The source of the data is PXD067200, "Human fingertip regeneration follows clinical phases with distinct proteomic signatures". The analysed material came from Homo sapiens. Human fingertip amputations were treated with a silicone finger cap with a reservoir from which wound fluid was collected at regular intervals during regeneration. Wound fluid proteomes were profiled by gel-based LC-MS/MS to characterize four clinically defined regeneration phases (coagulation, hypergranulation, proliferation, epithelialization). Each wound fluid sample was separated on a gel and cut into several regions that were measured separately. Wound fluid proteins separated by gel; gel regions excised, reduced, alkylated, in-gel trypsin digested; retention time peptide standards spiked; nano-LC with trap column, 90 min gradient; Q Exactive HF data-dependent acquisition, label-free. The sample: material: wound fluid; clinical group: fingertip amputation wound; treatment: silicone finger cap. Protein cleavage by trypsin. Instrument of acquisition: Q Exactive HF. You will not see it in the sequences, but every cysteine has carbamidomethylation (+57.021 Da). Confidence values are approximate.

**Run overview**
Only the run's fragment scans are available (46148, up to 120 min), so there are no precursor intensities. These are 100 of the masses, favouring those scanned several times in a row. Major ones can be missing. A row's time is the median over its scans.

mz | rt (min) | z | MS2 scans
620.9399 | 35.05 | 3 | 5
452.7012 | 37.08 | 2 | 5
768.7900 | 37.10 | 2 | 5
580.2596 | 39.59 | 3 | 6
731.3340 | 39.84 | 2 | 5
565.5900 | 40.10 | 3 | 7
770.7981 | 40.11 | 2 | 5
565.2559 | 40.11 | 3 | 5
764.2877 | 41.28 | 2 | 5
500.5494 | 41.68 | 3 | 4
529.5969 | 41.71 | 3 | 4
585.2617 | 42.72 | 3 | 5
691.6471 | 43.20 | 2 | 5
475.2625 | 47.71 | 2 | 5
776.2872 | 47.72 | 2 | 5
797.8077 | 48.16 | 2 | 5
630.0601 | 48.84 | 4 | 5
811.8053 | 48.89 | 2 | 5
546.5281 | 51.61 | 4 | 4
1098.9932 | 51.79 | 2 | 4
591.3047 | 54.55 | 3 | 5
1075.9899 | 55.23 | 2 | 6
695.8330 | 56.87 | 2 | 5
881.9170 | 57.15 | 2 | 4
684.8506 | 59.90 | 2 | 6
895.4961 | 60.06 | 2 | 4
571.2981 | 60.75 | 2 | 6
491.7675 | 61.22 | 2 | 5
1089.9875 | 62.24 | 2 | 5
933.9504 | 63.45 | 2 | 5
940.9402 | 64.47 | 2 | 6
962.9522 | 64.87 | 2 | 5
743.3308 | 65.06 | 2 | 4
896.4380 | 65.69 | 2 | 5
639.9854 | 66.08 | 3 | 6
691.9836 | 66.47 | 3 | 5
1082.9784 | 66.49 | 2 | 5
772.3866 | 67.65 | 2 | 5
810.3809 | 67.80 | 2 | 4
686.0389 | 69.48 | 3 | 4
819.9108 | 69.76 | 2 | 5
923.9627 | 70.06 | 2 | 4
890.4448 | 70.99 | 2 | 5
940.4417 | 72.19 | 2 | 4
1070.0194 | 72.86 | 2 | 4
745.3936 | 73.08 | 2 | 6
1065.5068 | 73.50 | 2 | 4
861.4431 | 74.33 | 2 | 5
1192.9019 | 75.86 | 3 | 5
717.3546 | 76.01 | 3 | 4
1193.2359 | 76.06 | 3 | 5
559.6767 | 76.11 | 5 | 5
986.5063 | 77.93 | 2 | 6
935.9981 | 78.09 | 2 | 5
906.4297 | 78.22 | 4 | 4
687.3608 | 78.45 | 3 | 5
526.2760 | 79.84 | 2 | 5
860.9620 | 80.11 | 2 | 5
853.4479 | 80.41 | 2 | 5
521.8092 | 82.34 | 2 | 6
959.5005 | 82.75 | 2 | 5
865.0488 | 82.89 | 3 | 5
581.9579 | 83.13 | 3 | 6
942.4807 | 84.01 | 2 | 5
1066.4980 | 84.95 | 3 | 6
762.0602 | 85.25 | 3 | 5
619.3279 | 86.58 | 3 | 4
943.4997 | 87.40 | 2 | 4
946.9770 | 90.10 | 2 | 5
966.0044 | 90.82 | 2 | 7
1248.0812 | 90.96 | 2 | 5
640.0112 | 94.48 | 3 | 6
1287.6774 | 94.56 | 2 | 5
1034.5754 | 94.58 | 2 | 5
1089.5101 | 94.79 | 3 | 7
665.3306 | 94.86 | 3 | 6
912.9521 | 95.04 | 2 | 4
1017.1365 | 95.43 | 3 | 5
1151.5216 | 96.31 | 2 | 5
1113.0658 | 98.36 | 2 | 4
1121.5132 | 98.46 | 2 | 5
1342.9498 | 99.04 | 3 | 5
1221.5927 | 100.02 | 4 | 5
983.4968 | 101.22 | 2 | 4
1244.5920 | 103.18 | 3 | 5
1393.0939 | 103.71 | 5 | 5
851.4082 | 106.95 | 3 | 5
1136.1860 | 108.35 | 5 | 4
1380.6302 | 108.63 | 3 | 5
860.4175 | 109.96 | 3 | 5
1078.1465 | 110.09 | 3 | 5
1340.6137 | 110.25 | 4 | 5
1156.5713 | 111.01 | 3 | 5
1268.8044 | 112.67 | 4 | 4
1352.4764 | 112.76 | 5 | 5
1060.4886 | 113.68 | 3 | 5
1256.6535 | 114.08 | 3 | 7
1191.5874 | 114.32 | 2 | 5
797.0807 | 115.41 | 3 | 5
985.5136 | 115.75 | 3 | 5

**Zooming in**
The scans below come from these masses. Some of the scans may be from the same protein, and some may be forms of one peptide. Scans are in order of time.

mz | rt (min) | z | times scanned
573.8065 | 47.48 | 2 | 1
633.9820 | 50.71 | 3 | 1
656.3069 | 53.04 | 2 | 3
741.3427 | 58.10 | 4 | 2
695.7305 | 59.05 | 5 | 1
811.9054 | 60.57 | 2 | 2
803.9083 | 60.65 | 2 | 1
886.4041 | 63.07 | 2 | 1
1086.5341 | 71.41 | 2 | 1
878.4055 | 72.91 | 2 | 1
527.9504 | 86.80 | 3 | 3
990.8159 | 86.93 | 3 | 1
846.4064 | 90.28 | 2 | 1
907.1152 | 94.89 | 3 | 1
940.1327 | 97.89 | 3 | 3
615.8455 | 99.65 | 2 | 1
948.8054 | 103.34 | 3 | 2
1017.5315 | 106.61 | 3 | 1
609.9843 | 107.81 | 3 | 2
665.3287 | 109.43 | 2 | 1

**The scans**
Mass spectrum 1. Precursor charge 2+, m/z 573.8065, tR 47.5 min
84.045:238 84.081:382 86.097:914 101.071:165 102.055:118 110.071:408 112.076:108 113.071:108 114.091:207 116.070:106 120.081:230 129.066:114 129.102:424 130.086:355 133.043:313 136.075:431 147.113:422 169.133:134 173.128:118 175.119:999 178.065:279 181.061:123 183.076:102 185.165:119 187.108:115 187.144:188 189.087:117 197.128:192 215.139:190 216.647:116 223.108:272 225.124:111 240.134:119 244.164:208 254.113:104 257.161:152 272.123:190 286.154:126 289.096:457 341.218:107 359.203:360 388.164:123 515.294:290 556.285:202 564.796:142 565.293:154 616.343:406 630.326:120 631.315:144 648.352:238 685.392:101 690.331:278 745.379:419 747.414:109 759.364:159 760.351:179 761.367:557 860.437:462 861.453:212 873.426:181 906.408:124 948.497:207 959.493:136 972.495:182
ID: (+42.01)-RSNVCTLVR
Estimated probability: 0.80
From: Neutrophil elastase (ELANE, P08246), if the peptide is right
Peak identities: 86.097 imm L/I; 133.043 imm C(cam); 175.119 y1; 257.161 y2-NH3; 286.154 b2; 564.796 precursor-H2O 2+; 565.293 precursor-NH3 2+; 631.315 y5-NH3; 648.352 y5; 747.414 y6; 760.351 b6; 861.453 y7; 873.426 b7; 948.497 y8; 972.495 b8

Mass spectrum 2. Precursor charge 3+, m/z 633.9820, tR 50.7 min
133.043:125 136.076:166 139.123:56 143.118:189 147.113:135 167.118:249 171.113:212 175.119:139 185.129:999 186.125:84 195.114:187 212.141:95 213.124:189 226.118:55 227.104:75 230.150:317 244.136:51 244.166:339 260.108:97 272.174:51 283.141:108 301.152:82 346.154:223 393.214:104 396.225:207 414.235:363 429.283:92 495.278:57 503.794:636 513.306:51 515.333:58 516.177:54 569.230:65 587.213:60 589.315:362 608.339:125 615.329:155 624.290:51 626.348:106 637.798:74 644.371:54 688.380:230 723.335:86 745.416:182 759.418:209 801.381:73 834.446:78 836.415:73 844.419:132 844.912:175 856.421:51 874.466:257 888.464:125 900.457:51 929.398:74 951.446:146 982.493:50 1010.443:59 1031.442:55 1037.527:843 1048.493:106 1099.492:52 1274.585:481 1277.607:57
ID: (+42.01)-AVGDKLPECEAVCGKPK
Estimated probability: 0.80
From: Haptoglobin (HP, P00738) (or a close relative), if the peptide is right
Peak identities: 133.043 imm C(cam); 147.113 y1; 185.129 a2; 195.114 b2-H2O; 213.124 b2; 244.166 y2; 301.152 int. GDK; 346.154 int. CGK; 414.235 int. GDKL; 429.283 y4; 516.177 int. PECE; 587.213 int. PECEA; 589.315 y5; 608.339 b6-H2O; 626.348 b6; 637.798 y11 2+; 688.380 y6; 759.418 y7; 844.419 y15 2+; 888.464 y8; 1048.493 y9; 1274.585 y11

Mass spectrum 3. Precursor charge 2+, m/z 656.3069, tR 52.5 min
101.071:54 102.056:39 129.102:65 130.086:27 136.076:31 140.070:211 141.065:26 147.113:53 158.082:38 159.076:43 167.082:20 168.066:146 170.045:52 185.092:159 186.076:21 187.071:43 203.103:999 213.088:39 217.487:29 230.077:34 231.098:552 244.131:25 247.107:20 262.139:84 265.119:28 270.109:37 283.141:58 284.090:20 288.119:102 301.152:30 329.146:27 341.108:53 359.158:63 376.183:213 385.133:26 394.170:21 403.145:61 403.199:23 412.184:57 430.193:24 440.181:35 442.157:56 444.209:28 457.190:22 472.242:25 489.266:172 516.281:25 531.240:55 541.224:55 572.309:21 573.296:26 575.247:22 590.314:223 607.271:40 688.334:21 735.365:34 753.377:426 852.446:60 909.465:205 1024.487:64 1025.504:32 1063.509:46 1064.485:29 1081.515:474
ID: TEGDGVYTLNDK
Estimated probability: 0.99
From: Haptoglobin (HP, P00738) (or a close relative)
Peak identities: 102.056 imm E; 129.102 y1-H2O; 130.086 y1-NH3; 136.076 imm Y; 147.113 y1; 159.076 int. EG-CO; 187.071 int. EG; 203.103 a2; 213.088 b2-H2O; 230.077 int. ND; 231.098 b2; 244.131 y2-H2O; 247.107 int. YT-H2O; 262.139 y2; 265.119 int. YT; 270.109 b3-H2O; 288.119 b3; 329.146 int. GDGV; 359.158 y3-NH3; 376.183 y3; 385.133 b4-H2O; 403.145 b4; 442.157 b5-H2O; 444.209 int. TLND; 472.242 y4-NH3; 489.266 y4; 541.224 b6-H2O; 572.309 y5-H2O; 590.314 y5; 735.365 y6-H2O; 753.377 y6; 852.446 y7; 909.465 y8; 1024.487 y9; 1063.509 y10-H2O; 1064.485 y10-NH3; 1081.515 y10

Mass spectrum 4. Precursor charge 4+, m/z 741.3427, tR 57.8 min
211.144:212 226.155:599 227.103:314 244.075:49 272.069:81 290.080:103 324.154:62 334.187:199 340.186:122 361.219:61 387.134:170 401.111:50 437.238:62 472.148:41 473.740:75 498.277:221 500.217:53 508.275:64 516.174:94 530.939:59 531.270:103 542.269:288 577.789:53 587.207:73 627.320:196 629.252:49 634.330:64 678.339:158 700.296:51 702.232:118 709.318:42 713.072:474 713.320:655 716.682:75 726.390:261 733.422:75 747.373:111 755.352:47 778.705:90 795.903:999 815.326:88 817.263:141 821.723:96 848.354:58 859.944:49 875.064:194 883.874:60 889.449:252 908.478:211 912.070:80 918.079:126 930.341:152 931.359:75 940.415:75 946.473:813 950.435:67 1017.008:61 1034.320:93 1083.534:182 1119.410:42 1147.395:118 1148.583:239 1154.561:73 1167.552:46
ID: LPECEADDGCPKPPEIAHGYVEHSVR
Estimated probability: 0.99
From: Haptoglobin (HP, P00738)
Peak identities: 211.144 b2; 226.155 int. PK; 227.103 int. PE; 272.069 int. EC-H2O; 290.080 int. EC; 324.154 int. PPE; 340.186 b3; 361.219 y3; 387.134 int. PEC; 437.238 int. PPEI; 473.740 y8 2+; 498.277 y4; 500.217 b4; 508.275 int. PPEIA; 516.174 int. PECE; 530.939 y14 3+; 531.270 y14 3+ isotope; 542.269 y9 2+; 577.789 y10 2+; 627.320 y5; 629.252 b5; 634.330 y11 2+; 678.339 y18 3+; 700.296 b6; 713.072 y25 4+; 713.320 y25 4+ isotope; 716.682 y19 3+; 726.390 y6; 747.373 y13 2+; 778.705 y21 3+; 795.903 y14 2+; 815.326 b7; 821.723 y22 3+; 848.354 b15 2+; 859.944 y15 2+; 875.064 y23 3+; 889.449 y7; 908.478 y16 2+; 918.079 y24 3+; 930.341 b8; 940.415 b17 2+; 946.473 y8; 950.435 y25 3+; 1017.008 y18 2+; 1083.534 y9; 1119.410 a10; 1147.395 b10; 1154.561 y10; 1167.552 y21 2+

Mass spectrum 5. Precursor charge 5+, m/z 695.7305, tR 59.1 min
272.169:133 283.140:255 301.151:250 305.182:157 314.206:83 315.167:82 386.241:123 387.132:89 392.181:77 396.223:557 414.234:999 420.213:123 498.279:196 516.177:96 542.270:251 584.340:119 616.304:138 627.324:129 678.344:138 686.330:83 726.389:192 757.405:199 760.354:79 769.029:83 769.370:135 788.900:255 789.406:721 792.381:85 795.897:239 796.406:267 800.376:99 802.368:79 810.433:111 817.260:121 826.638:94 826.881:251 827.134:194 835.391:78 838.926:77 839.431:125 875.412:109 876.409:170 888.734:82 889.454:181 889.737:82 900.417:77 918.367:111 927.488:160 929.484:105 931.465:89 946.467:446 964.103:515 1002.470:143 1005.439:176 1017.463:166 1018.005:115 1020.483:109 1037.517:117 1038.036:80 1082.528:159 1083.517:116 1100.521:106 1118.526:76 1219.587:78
ID: AVGDKLPECEADDGCPK(+42.05)PPEIAHGYVEHSVR
Estimated probability: 0.35
From: Haptoglobin (HP, P00738), if the peptide is right
Peak identities: 301.151 int. GDK; 387.132 int. PEC; 392.181 int. YVE; 414.234 int. GDKL; 498.279 y4; 516.177 int. PECE; 542.270 y9 2+; 584.340 b6; 627.324 y5; 726.389 y6; 769.029 y20 3+; 769.370 y20 3+ isotope; 795.897 y14 2+; 810.433 b8; 889.454 y7; 929.484 y16 2+; 946.467 y8; 1038.036 y18 2+; 1083.517 y9

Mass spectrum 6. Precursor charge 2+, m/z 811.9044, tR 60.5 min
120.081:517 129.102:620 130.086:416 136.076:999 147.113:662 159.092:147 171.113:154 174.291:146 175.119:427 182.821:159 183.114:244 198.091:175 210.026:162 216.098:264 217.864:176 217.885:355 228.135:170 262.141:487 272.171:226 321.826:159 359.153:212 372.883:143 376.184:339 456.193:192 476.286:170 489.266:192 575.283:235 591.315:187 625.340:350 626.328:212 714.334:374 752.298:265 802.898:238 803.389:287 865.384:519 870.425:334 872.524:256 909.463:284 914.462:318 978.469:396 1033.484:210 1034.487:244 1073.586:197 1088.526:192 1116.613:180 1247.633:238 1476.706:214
Relative to scan 3, this peptide measures about 311.19 Da heavier. Shared peaks include that scan's y1, y2, y3, y4 and y8. Shifted by that mass: that scan's b4 to 714.334 (b6 here).
ID: (+42.01)-LRTEGDGVYTLNDK
Estimated probability: 0.55
From: Haptoglobin (HP, P00738) (or a close relative), if the peptide is right
Peak identities: 129.102 y1-H2O; 130.086 y1-NH3; 136.076 imm Y; 147.113 y1; 228.135 int. LN; 262.141 y2; 359.153 y3-NH3; 376.184 y3; 489.266 y4; 714.334 b6; 802.898 precursor-H2O 2+; 803.389 precursor-NH3 2+; 870.425 b8; 909.463 y8; 1033.484 b9; 1034.487 b9 isotope; 1247.633 b11; 1476.706 b13

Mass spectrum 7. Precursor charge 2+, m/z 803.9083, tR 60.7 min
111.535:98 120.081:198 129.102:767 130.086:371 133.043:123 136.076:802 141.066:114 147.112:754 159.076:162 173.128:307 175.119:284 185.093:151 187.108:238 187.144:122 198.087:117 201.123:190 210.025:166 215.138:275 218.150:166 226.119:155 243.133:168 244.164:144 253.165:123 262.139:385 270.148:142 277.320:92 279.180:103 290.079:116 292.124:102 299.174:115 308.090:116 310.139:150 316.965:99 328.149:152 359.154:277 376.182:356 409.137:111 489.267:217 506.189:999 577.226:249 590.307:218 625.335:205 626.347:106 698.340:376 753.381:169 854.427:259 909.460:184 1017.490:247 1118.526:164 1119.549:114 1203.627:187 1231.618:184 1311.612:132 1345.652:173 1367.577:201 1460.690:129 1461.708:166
Relative to scan 3, the neutral mass is about 295.20 Da heavier. The peaks in common include that scan's y1, y2, y3, y4, y5, y6 and y8. Shifted by that mass: scan 3's b4 to 698.340 (b6 here).
ID: (+26.02)-LRTEGDGVYTLNDK
Estimated probability: 0.80
From: Haptoglobin (HP, P00738) (or a close relative), if the peptide is right
Peak identities: 129.102 y1-H2O; 130.086 y1-NH3; 136.076 imm Y; 147.112 y1; 187.144 int. TL-CO; 215.138 int. TL; 262.139 y2; 279.180 b2-NH3; 359.154 y3-NH3; 376.182 y3; 489.267 y4; 590.307 y5; 698.340 b6; 753.381 y6; 854.427 b8; 909.460 y8; 1017.490 b9; 1118.526 b10; 1203.627 a11; 1231.618 b11; 1311.612 y12; 1345.652 b12; 1460.690 b13

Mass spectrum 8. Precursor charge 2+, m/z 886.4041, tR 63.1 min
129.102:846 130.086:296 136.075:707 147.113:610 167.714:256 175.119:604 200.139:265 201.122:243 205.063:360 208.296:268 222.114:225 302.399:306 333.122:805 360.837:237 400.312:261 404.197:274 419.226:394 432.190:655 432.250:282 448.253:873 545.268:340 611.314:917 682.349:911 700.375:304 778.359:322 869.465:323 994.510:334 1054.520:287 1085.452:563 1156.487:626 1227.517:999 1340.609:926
ID: GM(+15.99)QVLAACFTEEGSQK
Estimated probability: 0.99
From: Short-chain dehydrogenase/reductase family 9C member 7 (SDR9C7, Q8NEX9)
Peak identities: 129.102 y1-H2O; 130.086 y1-NH3; 147.113 y1; 205.063 b2; 333.122 b3; 404.197 a4; 419.226 y4; 432.190 b4; 545.268 b5; 778.359 y7; 1085.452 y9; 1156.487 y10; 1227.517 y11; 1340.609 y12

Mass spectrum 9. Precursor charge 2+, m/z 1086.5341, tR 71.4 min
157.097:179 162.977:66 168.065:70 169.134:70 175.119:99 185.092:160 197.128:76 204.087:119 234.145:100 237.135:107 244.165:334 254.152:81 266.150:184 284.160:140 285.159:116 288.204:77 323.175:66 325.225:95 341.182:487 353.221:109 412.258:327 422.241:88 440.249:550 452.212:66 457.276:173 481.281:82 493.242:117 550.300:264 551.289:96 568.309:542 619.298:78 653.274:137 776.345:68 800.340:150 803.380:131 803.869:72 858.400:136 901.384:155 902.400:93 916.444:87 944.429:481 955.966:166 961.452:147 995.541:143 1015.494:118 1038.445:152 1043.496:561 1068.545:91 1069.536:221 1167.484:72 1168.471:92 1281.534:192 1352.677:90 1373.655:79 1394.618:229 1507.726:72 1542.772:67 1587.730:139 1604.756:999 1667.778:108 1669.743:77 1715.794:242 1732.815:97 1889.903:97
ID: SPVGVQPILNEHTFCAGMSK
Estimated probability: 0.99
From: Haptoglobin (HP, P00738)
Peak identities: 157.097 a2; 169.134 int. PV-CO; 185.092 b2; 197.128 int. PV; 234.145 y2; 254.152 int. PVG; 266.150 b3-H2O; 284.160 b3; 323.175 b4-H2O; 341.182 b4; 353.221 int. PVGV; 412.258 a5; 422.241 b5-H2O; 440.249 b5; 493.242 y5; 550.300 b6-H2O; 551.289 b6-NH3; 568.309 b6; 653.274 y6; 800.340 y7; 858.400 y15-NH3 2+; 901.384 y8; 916.444 y16 2+; 961.452 b18-NH3 2+; 1038.445 y9; 1167.484 y10; 1281.534 y11; 1394.618 y12; 1587.730 y14-NH3; 1604.756 y14; 1715.794 y15-NH3; 1732.815 y15

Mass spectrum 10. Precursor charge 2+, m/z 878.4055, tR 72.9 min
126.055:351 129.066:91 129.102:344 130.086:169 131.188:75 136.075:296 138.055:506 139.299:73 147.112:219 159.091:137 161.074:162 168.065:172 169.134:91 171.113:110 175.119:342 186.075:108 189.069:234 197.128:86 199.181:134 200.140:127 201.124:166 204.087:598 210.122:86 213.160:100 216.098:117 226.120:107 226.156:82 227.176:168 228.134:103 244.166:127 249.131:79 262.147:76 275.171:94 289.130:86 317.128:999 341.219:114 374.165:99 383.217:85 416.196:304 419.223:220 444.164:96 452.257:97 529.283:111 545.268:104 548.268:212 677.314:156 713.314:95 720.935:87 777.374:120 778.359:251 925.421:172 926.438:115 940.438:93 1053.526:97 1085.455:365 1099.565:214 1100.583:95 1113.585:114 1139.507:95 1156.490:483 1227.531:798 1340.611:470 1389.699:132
Against scan 8, this peptide measures about 16.00 Da lighter. Shared peaks include scan 8's y1, y4, y7, y9, y10, y11 and y12. Moved by the same mass: scan 8's b2 to 189.069, b3 to 317.128, b4 to 416.196, b5 to 529.283.
ID: GMQVLAACFTEEGSQK
Estimated probability: 0.99
From: Short-chain dehydrogenase/reductase family 9C member 7 (SDR9C7, Q8NEX9)
Peak identities: 129.102 y1-H2O; 130.086 y1-NH3; 147.112 y1; 161.074 a2; 189.069 b2; 200.140 int. QV-CO; 213.160 int. VL; 216.098 int. SQ; 228.134 int. QV; 275.171 y2; 289.130 a3; 317.128 b3; 341.219 int. QVL; 416.196 b4; 419.223 y4; 529.283 b5; 548.268 y5; 677.314 y6; 778.359 y7; 925.421 y8; 1085.455 y9; 1156.490 y10; 1227.531 y11; 1340.611 y12

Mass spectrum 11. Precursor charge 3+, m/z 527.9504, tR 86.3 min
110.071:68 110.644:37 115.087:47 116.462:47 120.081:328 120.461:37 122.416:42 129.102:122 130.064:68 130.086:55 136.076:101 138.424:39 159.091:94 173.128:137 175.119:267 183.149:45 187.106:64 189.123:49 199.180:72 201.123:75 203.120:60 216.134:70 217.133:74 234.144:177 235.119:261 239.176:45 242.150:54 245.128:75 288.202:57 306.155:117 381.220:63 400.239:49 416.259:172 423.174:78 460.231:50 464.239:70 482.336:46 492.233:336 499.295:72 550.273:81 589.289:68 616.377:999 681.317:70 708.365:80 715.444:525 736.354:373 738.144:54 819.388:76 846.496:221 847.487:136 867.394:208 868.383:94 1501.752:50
ID: PHAWPFMVSLQLR
Estimated probability: 0.99
From: Neutrophil elastase (ELANE, P08246)
Peak identities: 110.071 imm H; 120.081 imm F; 159.091 imm W; 173.128 int. SL-CO; 175.119 y1; 187.106 int. VS; 201.123 int. SL; 217.133 int. PF-CO; 235.119 b2; 242.150 int. LQ; 245.128 int. PF; 288.202 y2; 306.155 b3; 416.259 y3; 464.239 a4; 492.233 b4; 589.289 b5; 616.377 y5; 715.444 y6; 736.354 b6; 867.394 b7

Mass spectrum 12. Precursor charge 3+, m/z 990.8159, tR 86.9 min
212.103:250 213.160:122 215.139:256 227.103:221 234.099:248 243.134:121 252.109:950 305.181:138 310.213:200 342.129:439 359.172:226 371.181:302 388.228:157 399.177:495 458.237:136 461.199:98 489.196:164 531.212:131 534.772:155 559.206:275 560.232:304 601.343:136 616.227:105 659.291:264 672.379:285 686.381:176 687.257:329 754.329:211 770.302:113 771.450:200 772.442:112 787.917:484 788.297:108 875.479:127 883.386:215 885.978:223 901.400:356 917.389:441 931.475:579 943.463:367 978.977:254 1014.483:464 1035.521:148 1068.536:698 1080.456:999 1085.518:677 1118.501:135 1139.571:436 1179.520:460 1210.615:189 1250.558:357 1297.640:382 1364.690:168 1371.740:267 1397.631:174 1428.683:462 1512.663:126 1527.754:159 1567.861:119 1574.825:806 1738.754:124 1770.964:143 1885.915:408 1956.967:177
ID: GGHFCGATLIAPNFVMSAAHCVANVNVR
Estimated probability: 0.99
From: Neutrophil elastase (ELANE, P08246)
Peak identities: 212.103 int. PN; 215.139 int. TL; 234.099 b3-H2O; 252.109 b3; 359.172 int. PNF; 371.181 a4; 388.228 y3; 399.177 b4; 458.237 int. PNFV; 531.212 a5; 534.772 y9 2+; 559.206 b5; 601.343 y5; 616.227 b6; 672.379 y6; 687.257 b7; 770.302 b8-H2O; 771.450 y7; 883.386 b9-H2O; 901.400 b9; 931.475 y8; 943.463 y17 2+; 978.977 y18 2+; 1014.483 b10; 1035.521 y19 2+; 1068.536 y9; 1085.518 b11; 1139.571 y10; 1210.615 y11; 1297.640 y12; 1428.683 y13; 1527.754 y14; 1885.915 y17; 1956.967 y18

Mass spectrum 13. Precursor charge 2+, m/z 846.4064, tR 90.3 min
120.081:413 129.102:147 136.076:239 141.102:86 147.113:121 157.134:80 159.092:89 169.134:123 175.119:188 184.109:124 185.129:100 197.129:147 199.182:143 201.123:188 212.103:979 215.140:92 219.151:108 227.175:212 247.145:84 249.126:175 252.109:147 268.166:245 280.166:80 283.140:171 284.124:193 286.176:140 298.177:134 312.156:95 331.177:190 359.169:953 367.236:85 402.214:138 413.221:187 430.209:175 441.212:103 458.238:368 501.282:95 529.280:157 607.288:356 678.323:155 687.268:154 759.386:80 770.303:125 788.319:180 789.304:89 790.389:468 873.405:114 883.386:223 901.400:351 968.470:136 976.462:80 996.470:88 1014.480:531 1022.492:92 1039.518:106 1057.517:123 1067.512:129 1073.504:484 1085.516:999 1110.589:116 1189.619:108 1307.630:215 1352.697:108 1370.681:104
Compared with scan 12, the neutral mass is about 1278.63 Da lighter. Shared peaks include that scan's b3, b7, b9, b10 and b11. Shifted by that mass: scan 12's y14 to 249.126 (y2 here), y17 to 607.288 (y5 here).
ID: GGHFCGATLIAPNFVM
Estimated probability: 0.90
From: Neutrophil elastase (ELANE, P08246)
Peak identities: 120.081 imm F; 249.126 y2; 252.109 b3; 268.166 int. ATL-H2O; 283.140 int. APN; 286.176 int. ATL; 359.169 int. PNF; 430.209 int. APNF; 458.238 int. PNFV; 607.288 y5; 678.323 y6; 687.268 b7; 770.303 b8-H2O; 788.319 b8; 873.405 a9; 883.386 b9-H2O; 901.400 b9; 996.470 b10-H2O; 1014.480 b10; 1057.517 a11; 1067.512 b11-H2O; 1085.516 b11

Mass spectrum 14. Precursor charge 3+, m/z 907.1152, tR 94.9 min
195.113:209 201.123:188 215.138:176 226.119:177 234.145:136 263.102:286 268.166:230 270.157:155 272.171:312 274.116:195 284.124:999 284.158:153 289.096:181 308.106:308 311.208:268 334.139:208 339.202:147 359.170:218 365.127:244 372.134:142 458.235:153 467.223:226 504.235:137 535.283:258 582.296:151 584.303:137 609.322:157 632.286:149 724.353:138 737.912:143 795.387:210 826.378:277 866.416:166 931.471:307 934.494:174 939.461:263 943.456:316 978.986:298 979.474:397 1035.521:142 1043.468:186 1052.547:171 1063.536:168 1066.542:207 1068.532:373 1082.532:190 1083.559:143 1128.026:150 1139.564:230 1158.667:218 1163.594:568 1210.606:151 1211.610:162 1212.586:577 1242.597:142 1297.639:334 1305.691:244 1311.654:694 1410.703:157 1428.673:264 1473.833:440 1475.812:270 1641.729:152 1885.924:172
Against scan 12, this peptide measures about 251.10 Da lighter. The peaks in common include that scan's y10, y11, y12, y13, y17, y17 2+, y18 2+ and y19 2+. Moved by the same mass: that scan's b5 to 308.106 (b2 here), b6 to 365.127 (b3 here).
ID: FCGATLIAPNFVMSAAHCVANVNVR
Estimated probability: 0.90
From: Neutrophil elastase (ELANE, P08246)
Peak identities: 289.096 int. CGA; 308.106 b2; 359.170 int. PNF; 365.127 b3; 458.235 int. PNFV; 632.286 b6-H2O; 931.471 b9; 943.456 y17 2+; 978.986 y18 2+; 1035.521 y19 2+; 1068.532 y9; 1083.559 y20-NH3 2+; 1139.564 y10; 1210.606 y11; 1211.610 y11 isotope; 1297.639 y12; 1428.673 y13; 1885.924 y17

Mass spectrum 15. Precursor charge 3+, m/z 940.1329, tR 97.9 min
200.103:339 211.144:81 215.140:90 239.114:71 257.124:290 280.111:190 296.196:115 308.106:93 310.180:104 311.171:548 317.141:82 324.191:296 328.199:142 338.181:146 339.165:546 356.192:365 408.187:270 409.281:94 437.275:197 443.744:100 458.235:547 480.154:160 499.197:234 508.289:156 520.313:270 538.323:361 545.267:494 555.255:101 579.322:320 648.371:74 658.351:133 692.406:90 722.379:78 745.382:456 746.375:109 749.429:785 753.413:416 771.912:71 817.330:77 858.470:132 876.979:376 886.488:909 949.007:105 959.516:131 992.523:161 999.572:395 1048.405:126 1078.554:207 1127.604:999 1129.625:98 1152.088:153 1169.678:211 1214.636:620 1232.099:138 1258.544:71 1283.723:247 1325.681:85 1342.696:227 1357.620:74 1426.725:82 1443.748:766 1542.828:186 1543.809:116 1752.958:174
ID: QAGVCFGDSGSPLVCNGLIHGIASFVR
Estimated probability: 0.99
From: Neutrophil elastase (ELANE, P08246)
Peak identities: 200.103 b2; 211.144 int. PL; 239.114 b3-H2O; 257.124 b3; 280.111 int. CF-CO; 308.106 int. CF; 328.199 a4; 338.181 b4-H2O; 339.165 b4-NH3; 356.192 b4; 443.744 y8 2+; 480.154 int. CFGD; 499.197 b5-NH3; 508.289 y4; 579.322 y5; 692.406 y6; 722.379 y13 2+; 749.429 y7; 771.912 y14 2+; 817.330 b8-H2O; 876.979 y16 2+; 886.488 y8; 949.007 y18 2+; 992.523 y19 2+; 999.572 y9; 1048.405 b11-H2O; 1078.554 y21 2+; 1152.088 y22 2+; 1169.678 y11; 1232.099 y23 2+; 1258.544 b13-H2O; 1283.723 y12; 1357.620 b14-H2O; 1426.725 y13-NH3; 1443.748 y13; 1542.828 y14; 1752.958 y16

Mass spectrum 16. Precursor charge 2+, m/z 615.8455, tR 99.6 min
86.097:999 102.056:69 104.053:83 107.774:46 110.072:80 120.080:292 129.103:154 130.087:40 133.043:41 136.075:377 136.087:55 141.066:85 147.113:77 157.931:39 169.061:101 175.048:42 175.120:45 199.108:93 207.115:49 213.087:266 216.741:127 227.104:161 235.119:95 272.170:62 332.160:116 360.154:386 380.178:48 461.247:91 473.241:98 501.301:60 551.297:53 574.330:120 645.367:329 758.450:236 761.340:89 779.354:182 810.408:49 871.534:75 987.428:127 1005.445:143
ID: (+26.02)-EGFLLALTQGR
Estimated probability: 0.90
From: N-acetyl-D-glucosamine kinase (NAGK, Q9UJ70)
Peak identities: 86.097 imm L/I; 102.056 imm E; 120.080 imm F; 175.120 y1; 213.087 b2; 332.160 a3; 360.154 b3; 461.247 y4; 473.241 b4; 574.330 y5; 645.367 y6; 758.450 y7; 871.534 y8

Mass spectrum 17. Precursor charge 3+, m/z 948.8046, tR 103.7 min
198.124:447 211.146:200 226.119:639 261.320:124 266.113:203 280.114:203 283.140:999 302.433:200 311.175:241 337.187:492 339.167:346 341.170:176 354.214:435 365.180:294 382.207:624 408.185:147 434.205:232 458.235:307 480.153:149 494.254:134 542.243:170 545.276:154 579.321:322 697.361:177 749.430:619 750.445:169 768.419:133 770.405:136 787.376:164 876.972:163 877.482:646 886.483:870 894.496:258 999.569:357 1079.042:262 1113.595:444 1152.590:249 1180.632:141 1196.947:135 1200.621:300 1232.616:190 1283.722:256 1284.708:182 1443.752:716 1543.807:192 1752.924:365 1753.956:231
ID: (+26.02)-QAGVCFGDSGSPLVCNGLIHGIASFVR
Estimated probability: 0.40
From: Neutrophil elastase (ELANE, P08246), if the peptide is right
Peak identities: 198.124 a2; 211.146 int. PL; 226.119 b2; 266.113 b3-NH3; 283.140 b3; 354.214 a4; 365.180 b4-NH3; 382.207 b4; 480.153 int. CFGD; 542.243 b5; 579.321 y5; 749.430 y7; 876.972 y16 2+; 886.483 y8; 999.569 y9; 1283.722 y12; 1443.752 y13

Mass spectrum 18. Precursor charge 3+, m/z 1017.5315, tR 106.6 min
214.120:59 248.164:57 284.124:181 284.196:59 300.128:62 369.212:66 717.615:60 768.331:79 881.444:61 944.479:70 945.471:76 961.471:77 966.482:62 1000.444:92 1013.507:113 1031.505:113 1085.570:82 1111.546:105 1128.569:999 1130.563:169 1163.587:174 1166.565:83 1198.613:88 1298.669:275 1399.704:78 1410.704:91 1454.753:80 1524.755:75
ID: DKVGEQGLWALVNNAGVGLPSGPNEWLTK picked at isotope +1
Estimated probability: 0.90
From: Short-chain dehydrogenase/reductase family 9C member 7 (SDR9C7, Q8NEX9)
Peak identities: 248.164 y2; 284.196 int. ALV; 300.128 int. NNA; 944.479 y8; 1013.507 b9; 1031.505 y9; 1111.546 y10-NH3; 1128.569 y10; 1298.669 y12; 1454.753 y14; 1524.755 b14

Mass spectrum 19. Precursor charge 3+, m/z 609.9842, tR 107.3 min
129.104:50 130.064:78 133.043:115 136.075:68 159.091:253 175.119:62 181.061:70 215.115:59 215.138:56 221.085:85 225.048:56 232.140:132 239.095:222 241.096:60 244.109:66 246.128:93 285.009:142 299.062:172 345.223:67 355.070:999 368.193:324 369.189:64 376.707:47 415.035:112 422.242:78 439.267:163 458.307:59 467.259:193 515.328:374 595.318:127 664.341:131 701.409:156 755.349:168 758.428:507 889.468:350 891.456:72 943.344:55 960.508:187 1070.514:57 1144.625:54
ID: (+26.02)-LGNGVQCLAMGWGLLGR
Estimated probability: 0.85
From: Neutrophil elastase (ELANE, P08246)
Peak identities: 133.043 imm C(cam); 159.091 imm W; 175.119 y1; 215.115 y2-NH3; 232.140 y2; 244.109 int. GW; 345.223 y3; 368.193 b4; 439.267 a5; 458.307 y4; 467.259 b5; 515.328 y5; 595.318 b6; 701.409 y6; 755.349 b7; 758.428 y7; 889.468 y8; 960.508 y9; 1070.514 b10

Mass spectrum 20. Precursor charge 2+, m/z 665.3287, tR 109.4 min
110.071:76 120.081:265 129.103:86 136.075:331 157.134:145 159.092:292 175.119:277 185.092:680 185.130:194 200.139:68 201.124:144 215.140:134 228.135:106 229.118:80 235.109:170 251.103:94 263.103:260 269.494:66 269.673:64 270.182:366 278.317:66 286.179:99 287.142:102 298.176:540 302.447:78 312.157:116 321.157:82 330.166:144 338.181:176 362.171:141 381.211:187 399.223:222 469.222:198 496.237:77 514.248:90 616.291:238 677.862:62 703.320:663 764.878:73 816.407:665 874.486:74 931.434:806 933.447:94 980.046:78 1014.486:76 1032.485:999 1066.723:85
ID: (+42.01)-AALTDLSFMYR
Estimated probability: 0.99
From: Short-chain dehydrogenase/reductase family 9C member 7 (SDR9C7, Q8NEX9)
Peak identities: 120.081 imm F; 136.075 imm Y; 157.134 int. AL-CO; 175.119 y1; 185.092 b2; 185.130 int. AL; 201.124 int. LS; 215.140 int. LT; 229.118 int. DL; 235.109 int. SF; 270.182 a3; 298.176 b3; 312.157 int. LTD-H2O; 321.157 y2-NH3; 330.166 int. LTD; 338.181 y2; 381.211 b4-H2O; 399.223 b4; 469.222 y3; 496.237 b5-H2O; 514.248 b5; 616.291 y4; 703.320 y5; 816.407 y6; 931.434 y7; 1032.485 y8

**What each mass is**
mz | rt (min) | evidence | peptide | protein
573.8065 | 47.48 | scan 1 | (+42.01)-RSNVCTLVR (uncertain) | ELANE, if the peptide is right
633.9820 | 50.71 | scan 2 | (+42.01)-AVGDKLPECEAVCGKPK (uncertain) | HP (or a close relative), if the peptide is right
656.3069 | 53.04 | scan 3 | TEGDGVYTLNDK | HP (or a close relative)
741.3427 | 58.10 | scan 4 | LPECEADDGCPKPPEIAHGYVEHSVR | HP
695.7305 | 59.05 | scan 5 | AVGDKLPECEADDGCPK(+42.05)PPEIAHGYVEHSVR (only a guess) | HP, if the peptide is right
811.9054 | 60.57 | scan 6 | (+42.01)-LRTEGDGVYTLNDK (uncertain) | HP (or a close relative), if the peptide is right
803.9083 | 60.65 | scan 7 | (+26.02)-LRTEGDGVYTLNDK (uncertain) | HP (or a close relative), if the peptide is right
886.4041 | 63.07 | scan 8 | GM(+15.99)QVLAACFTEEGSQK | SDR9C7
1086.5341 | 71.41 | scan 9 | SPVGVQPILNEHTFCAGMSK | HP
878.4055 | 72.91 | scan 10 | GMQVLAACFTEEGSQK | SDR9C7
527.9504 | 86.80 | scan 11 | PHAWPFMVSLQLR | ELANE
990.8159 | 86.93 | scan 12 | GGHFCGATLIAPNFVMSAAHCVANVNVR | ELANE
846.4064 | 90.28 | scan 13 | GGHFCGATLIAPNFVM | ELANE
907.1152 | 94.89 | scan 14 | FCGATLIAPNFVMSAAHCVANVNVR | ELANE
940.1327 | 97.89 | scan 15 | QAGVCFGDSGSPLVCNGLIHGIASFVR | ELANE
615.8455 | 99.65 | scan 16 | (+26.02)-EGFLLALTQGR | NAGK
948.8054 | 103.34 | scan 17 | (+26.02)-QAGVCFGDSGSPLVCNGLIHGIASFVR (only a guess) | ELANE, if the peptide is right
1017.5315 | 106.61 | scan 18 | DKVGEQGLWALVNNAGVGLPSGPNEWLTK picked at isotope +1 | SDR9C7
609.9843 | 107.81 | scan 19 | (+26.02)-LGNGVQCLAMGWGLLGR | ELANE
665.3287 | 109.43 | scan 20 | (+42.01)-AALTDLSFMYR | SDR9C7

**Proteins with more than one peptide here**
- Scans 3, 4 and 9: 3 peptides of Haptoglobin (HP, P00738). These scans cover residues 60-71, 83-108 and 326-345 of its 406 residues. 1 of the peptides could also come from a close relative. Scans 2, 5, 6 and 7 may belong here too.
- Scans 8, 10, 18 and 20: 3 peptides of Short-chain dehydrogenase/reductase family 9C member 7 (SDR9C7, Q8NEX9). These scans cover residues 2-12, 49-64 and 95-123 of its 313 residues.
- Scans 11, 12, 13, 14, 15 and 19: 6 peptides of Neutrophil elastase (ELANE, P08246). These scans cover residues 38-78, 145-161 and 194-220 of its 267 residues. Scans 1 and 17 may belong here too.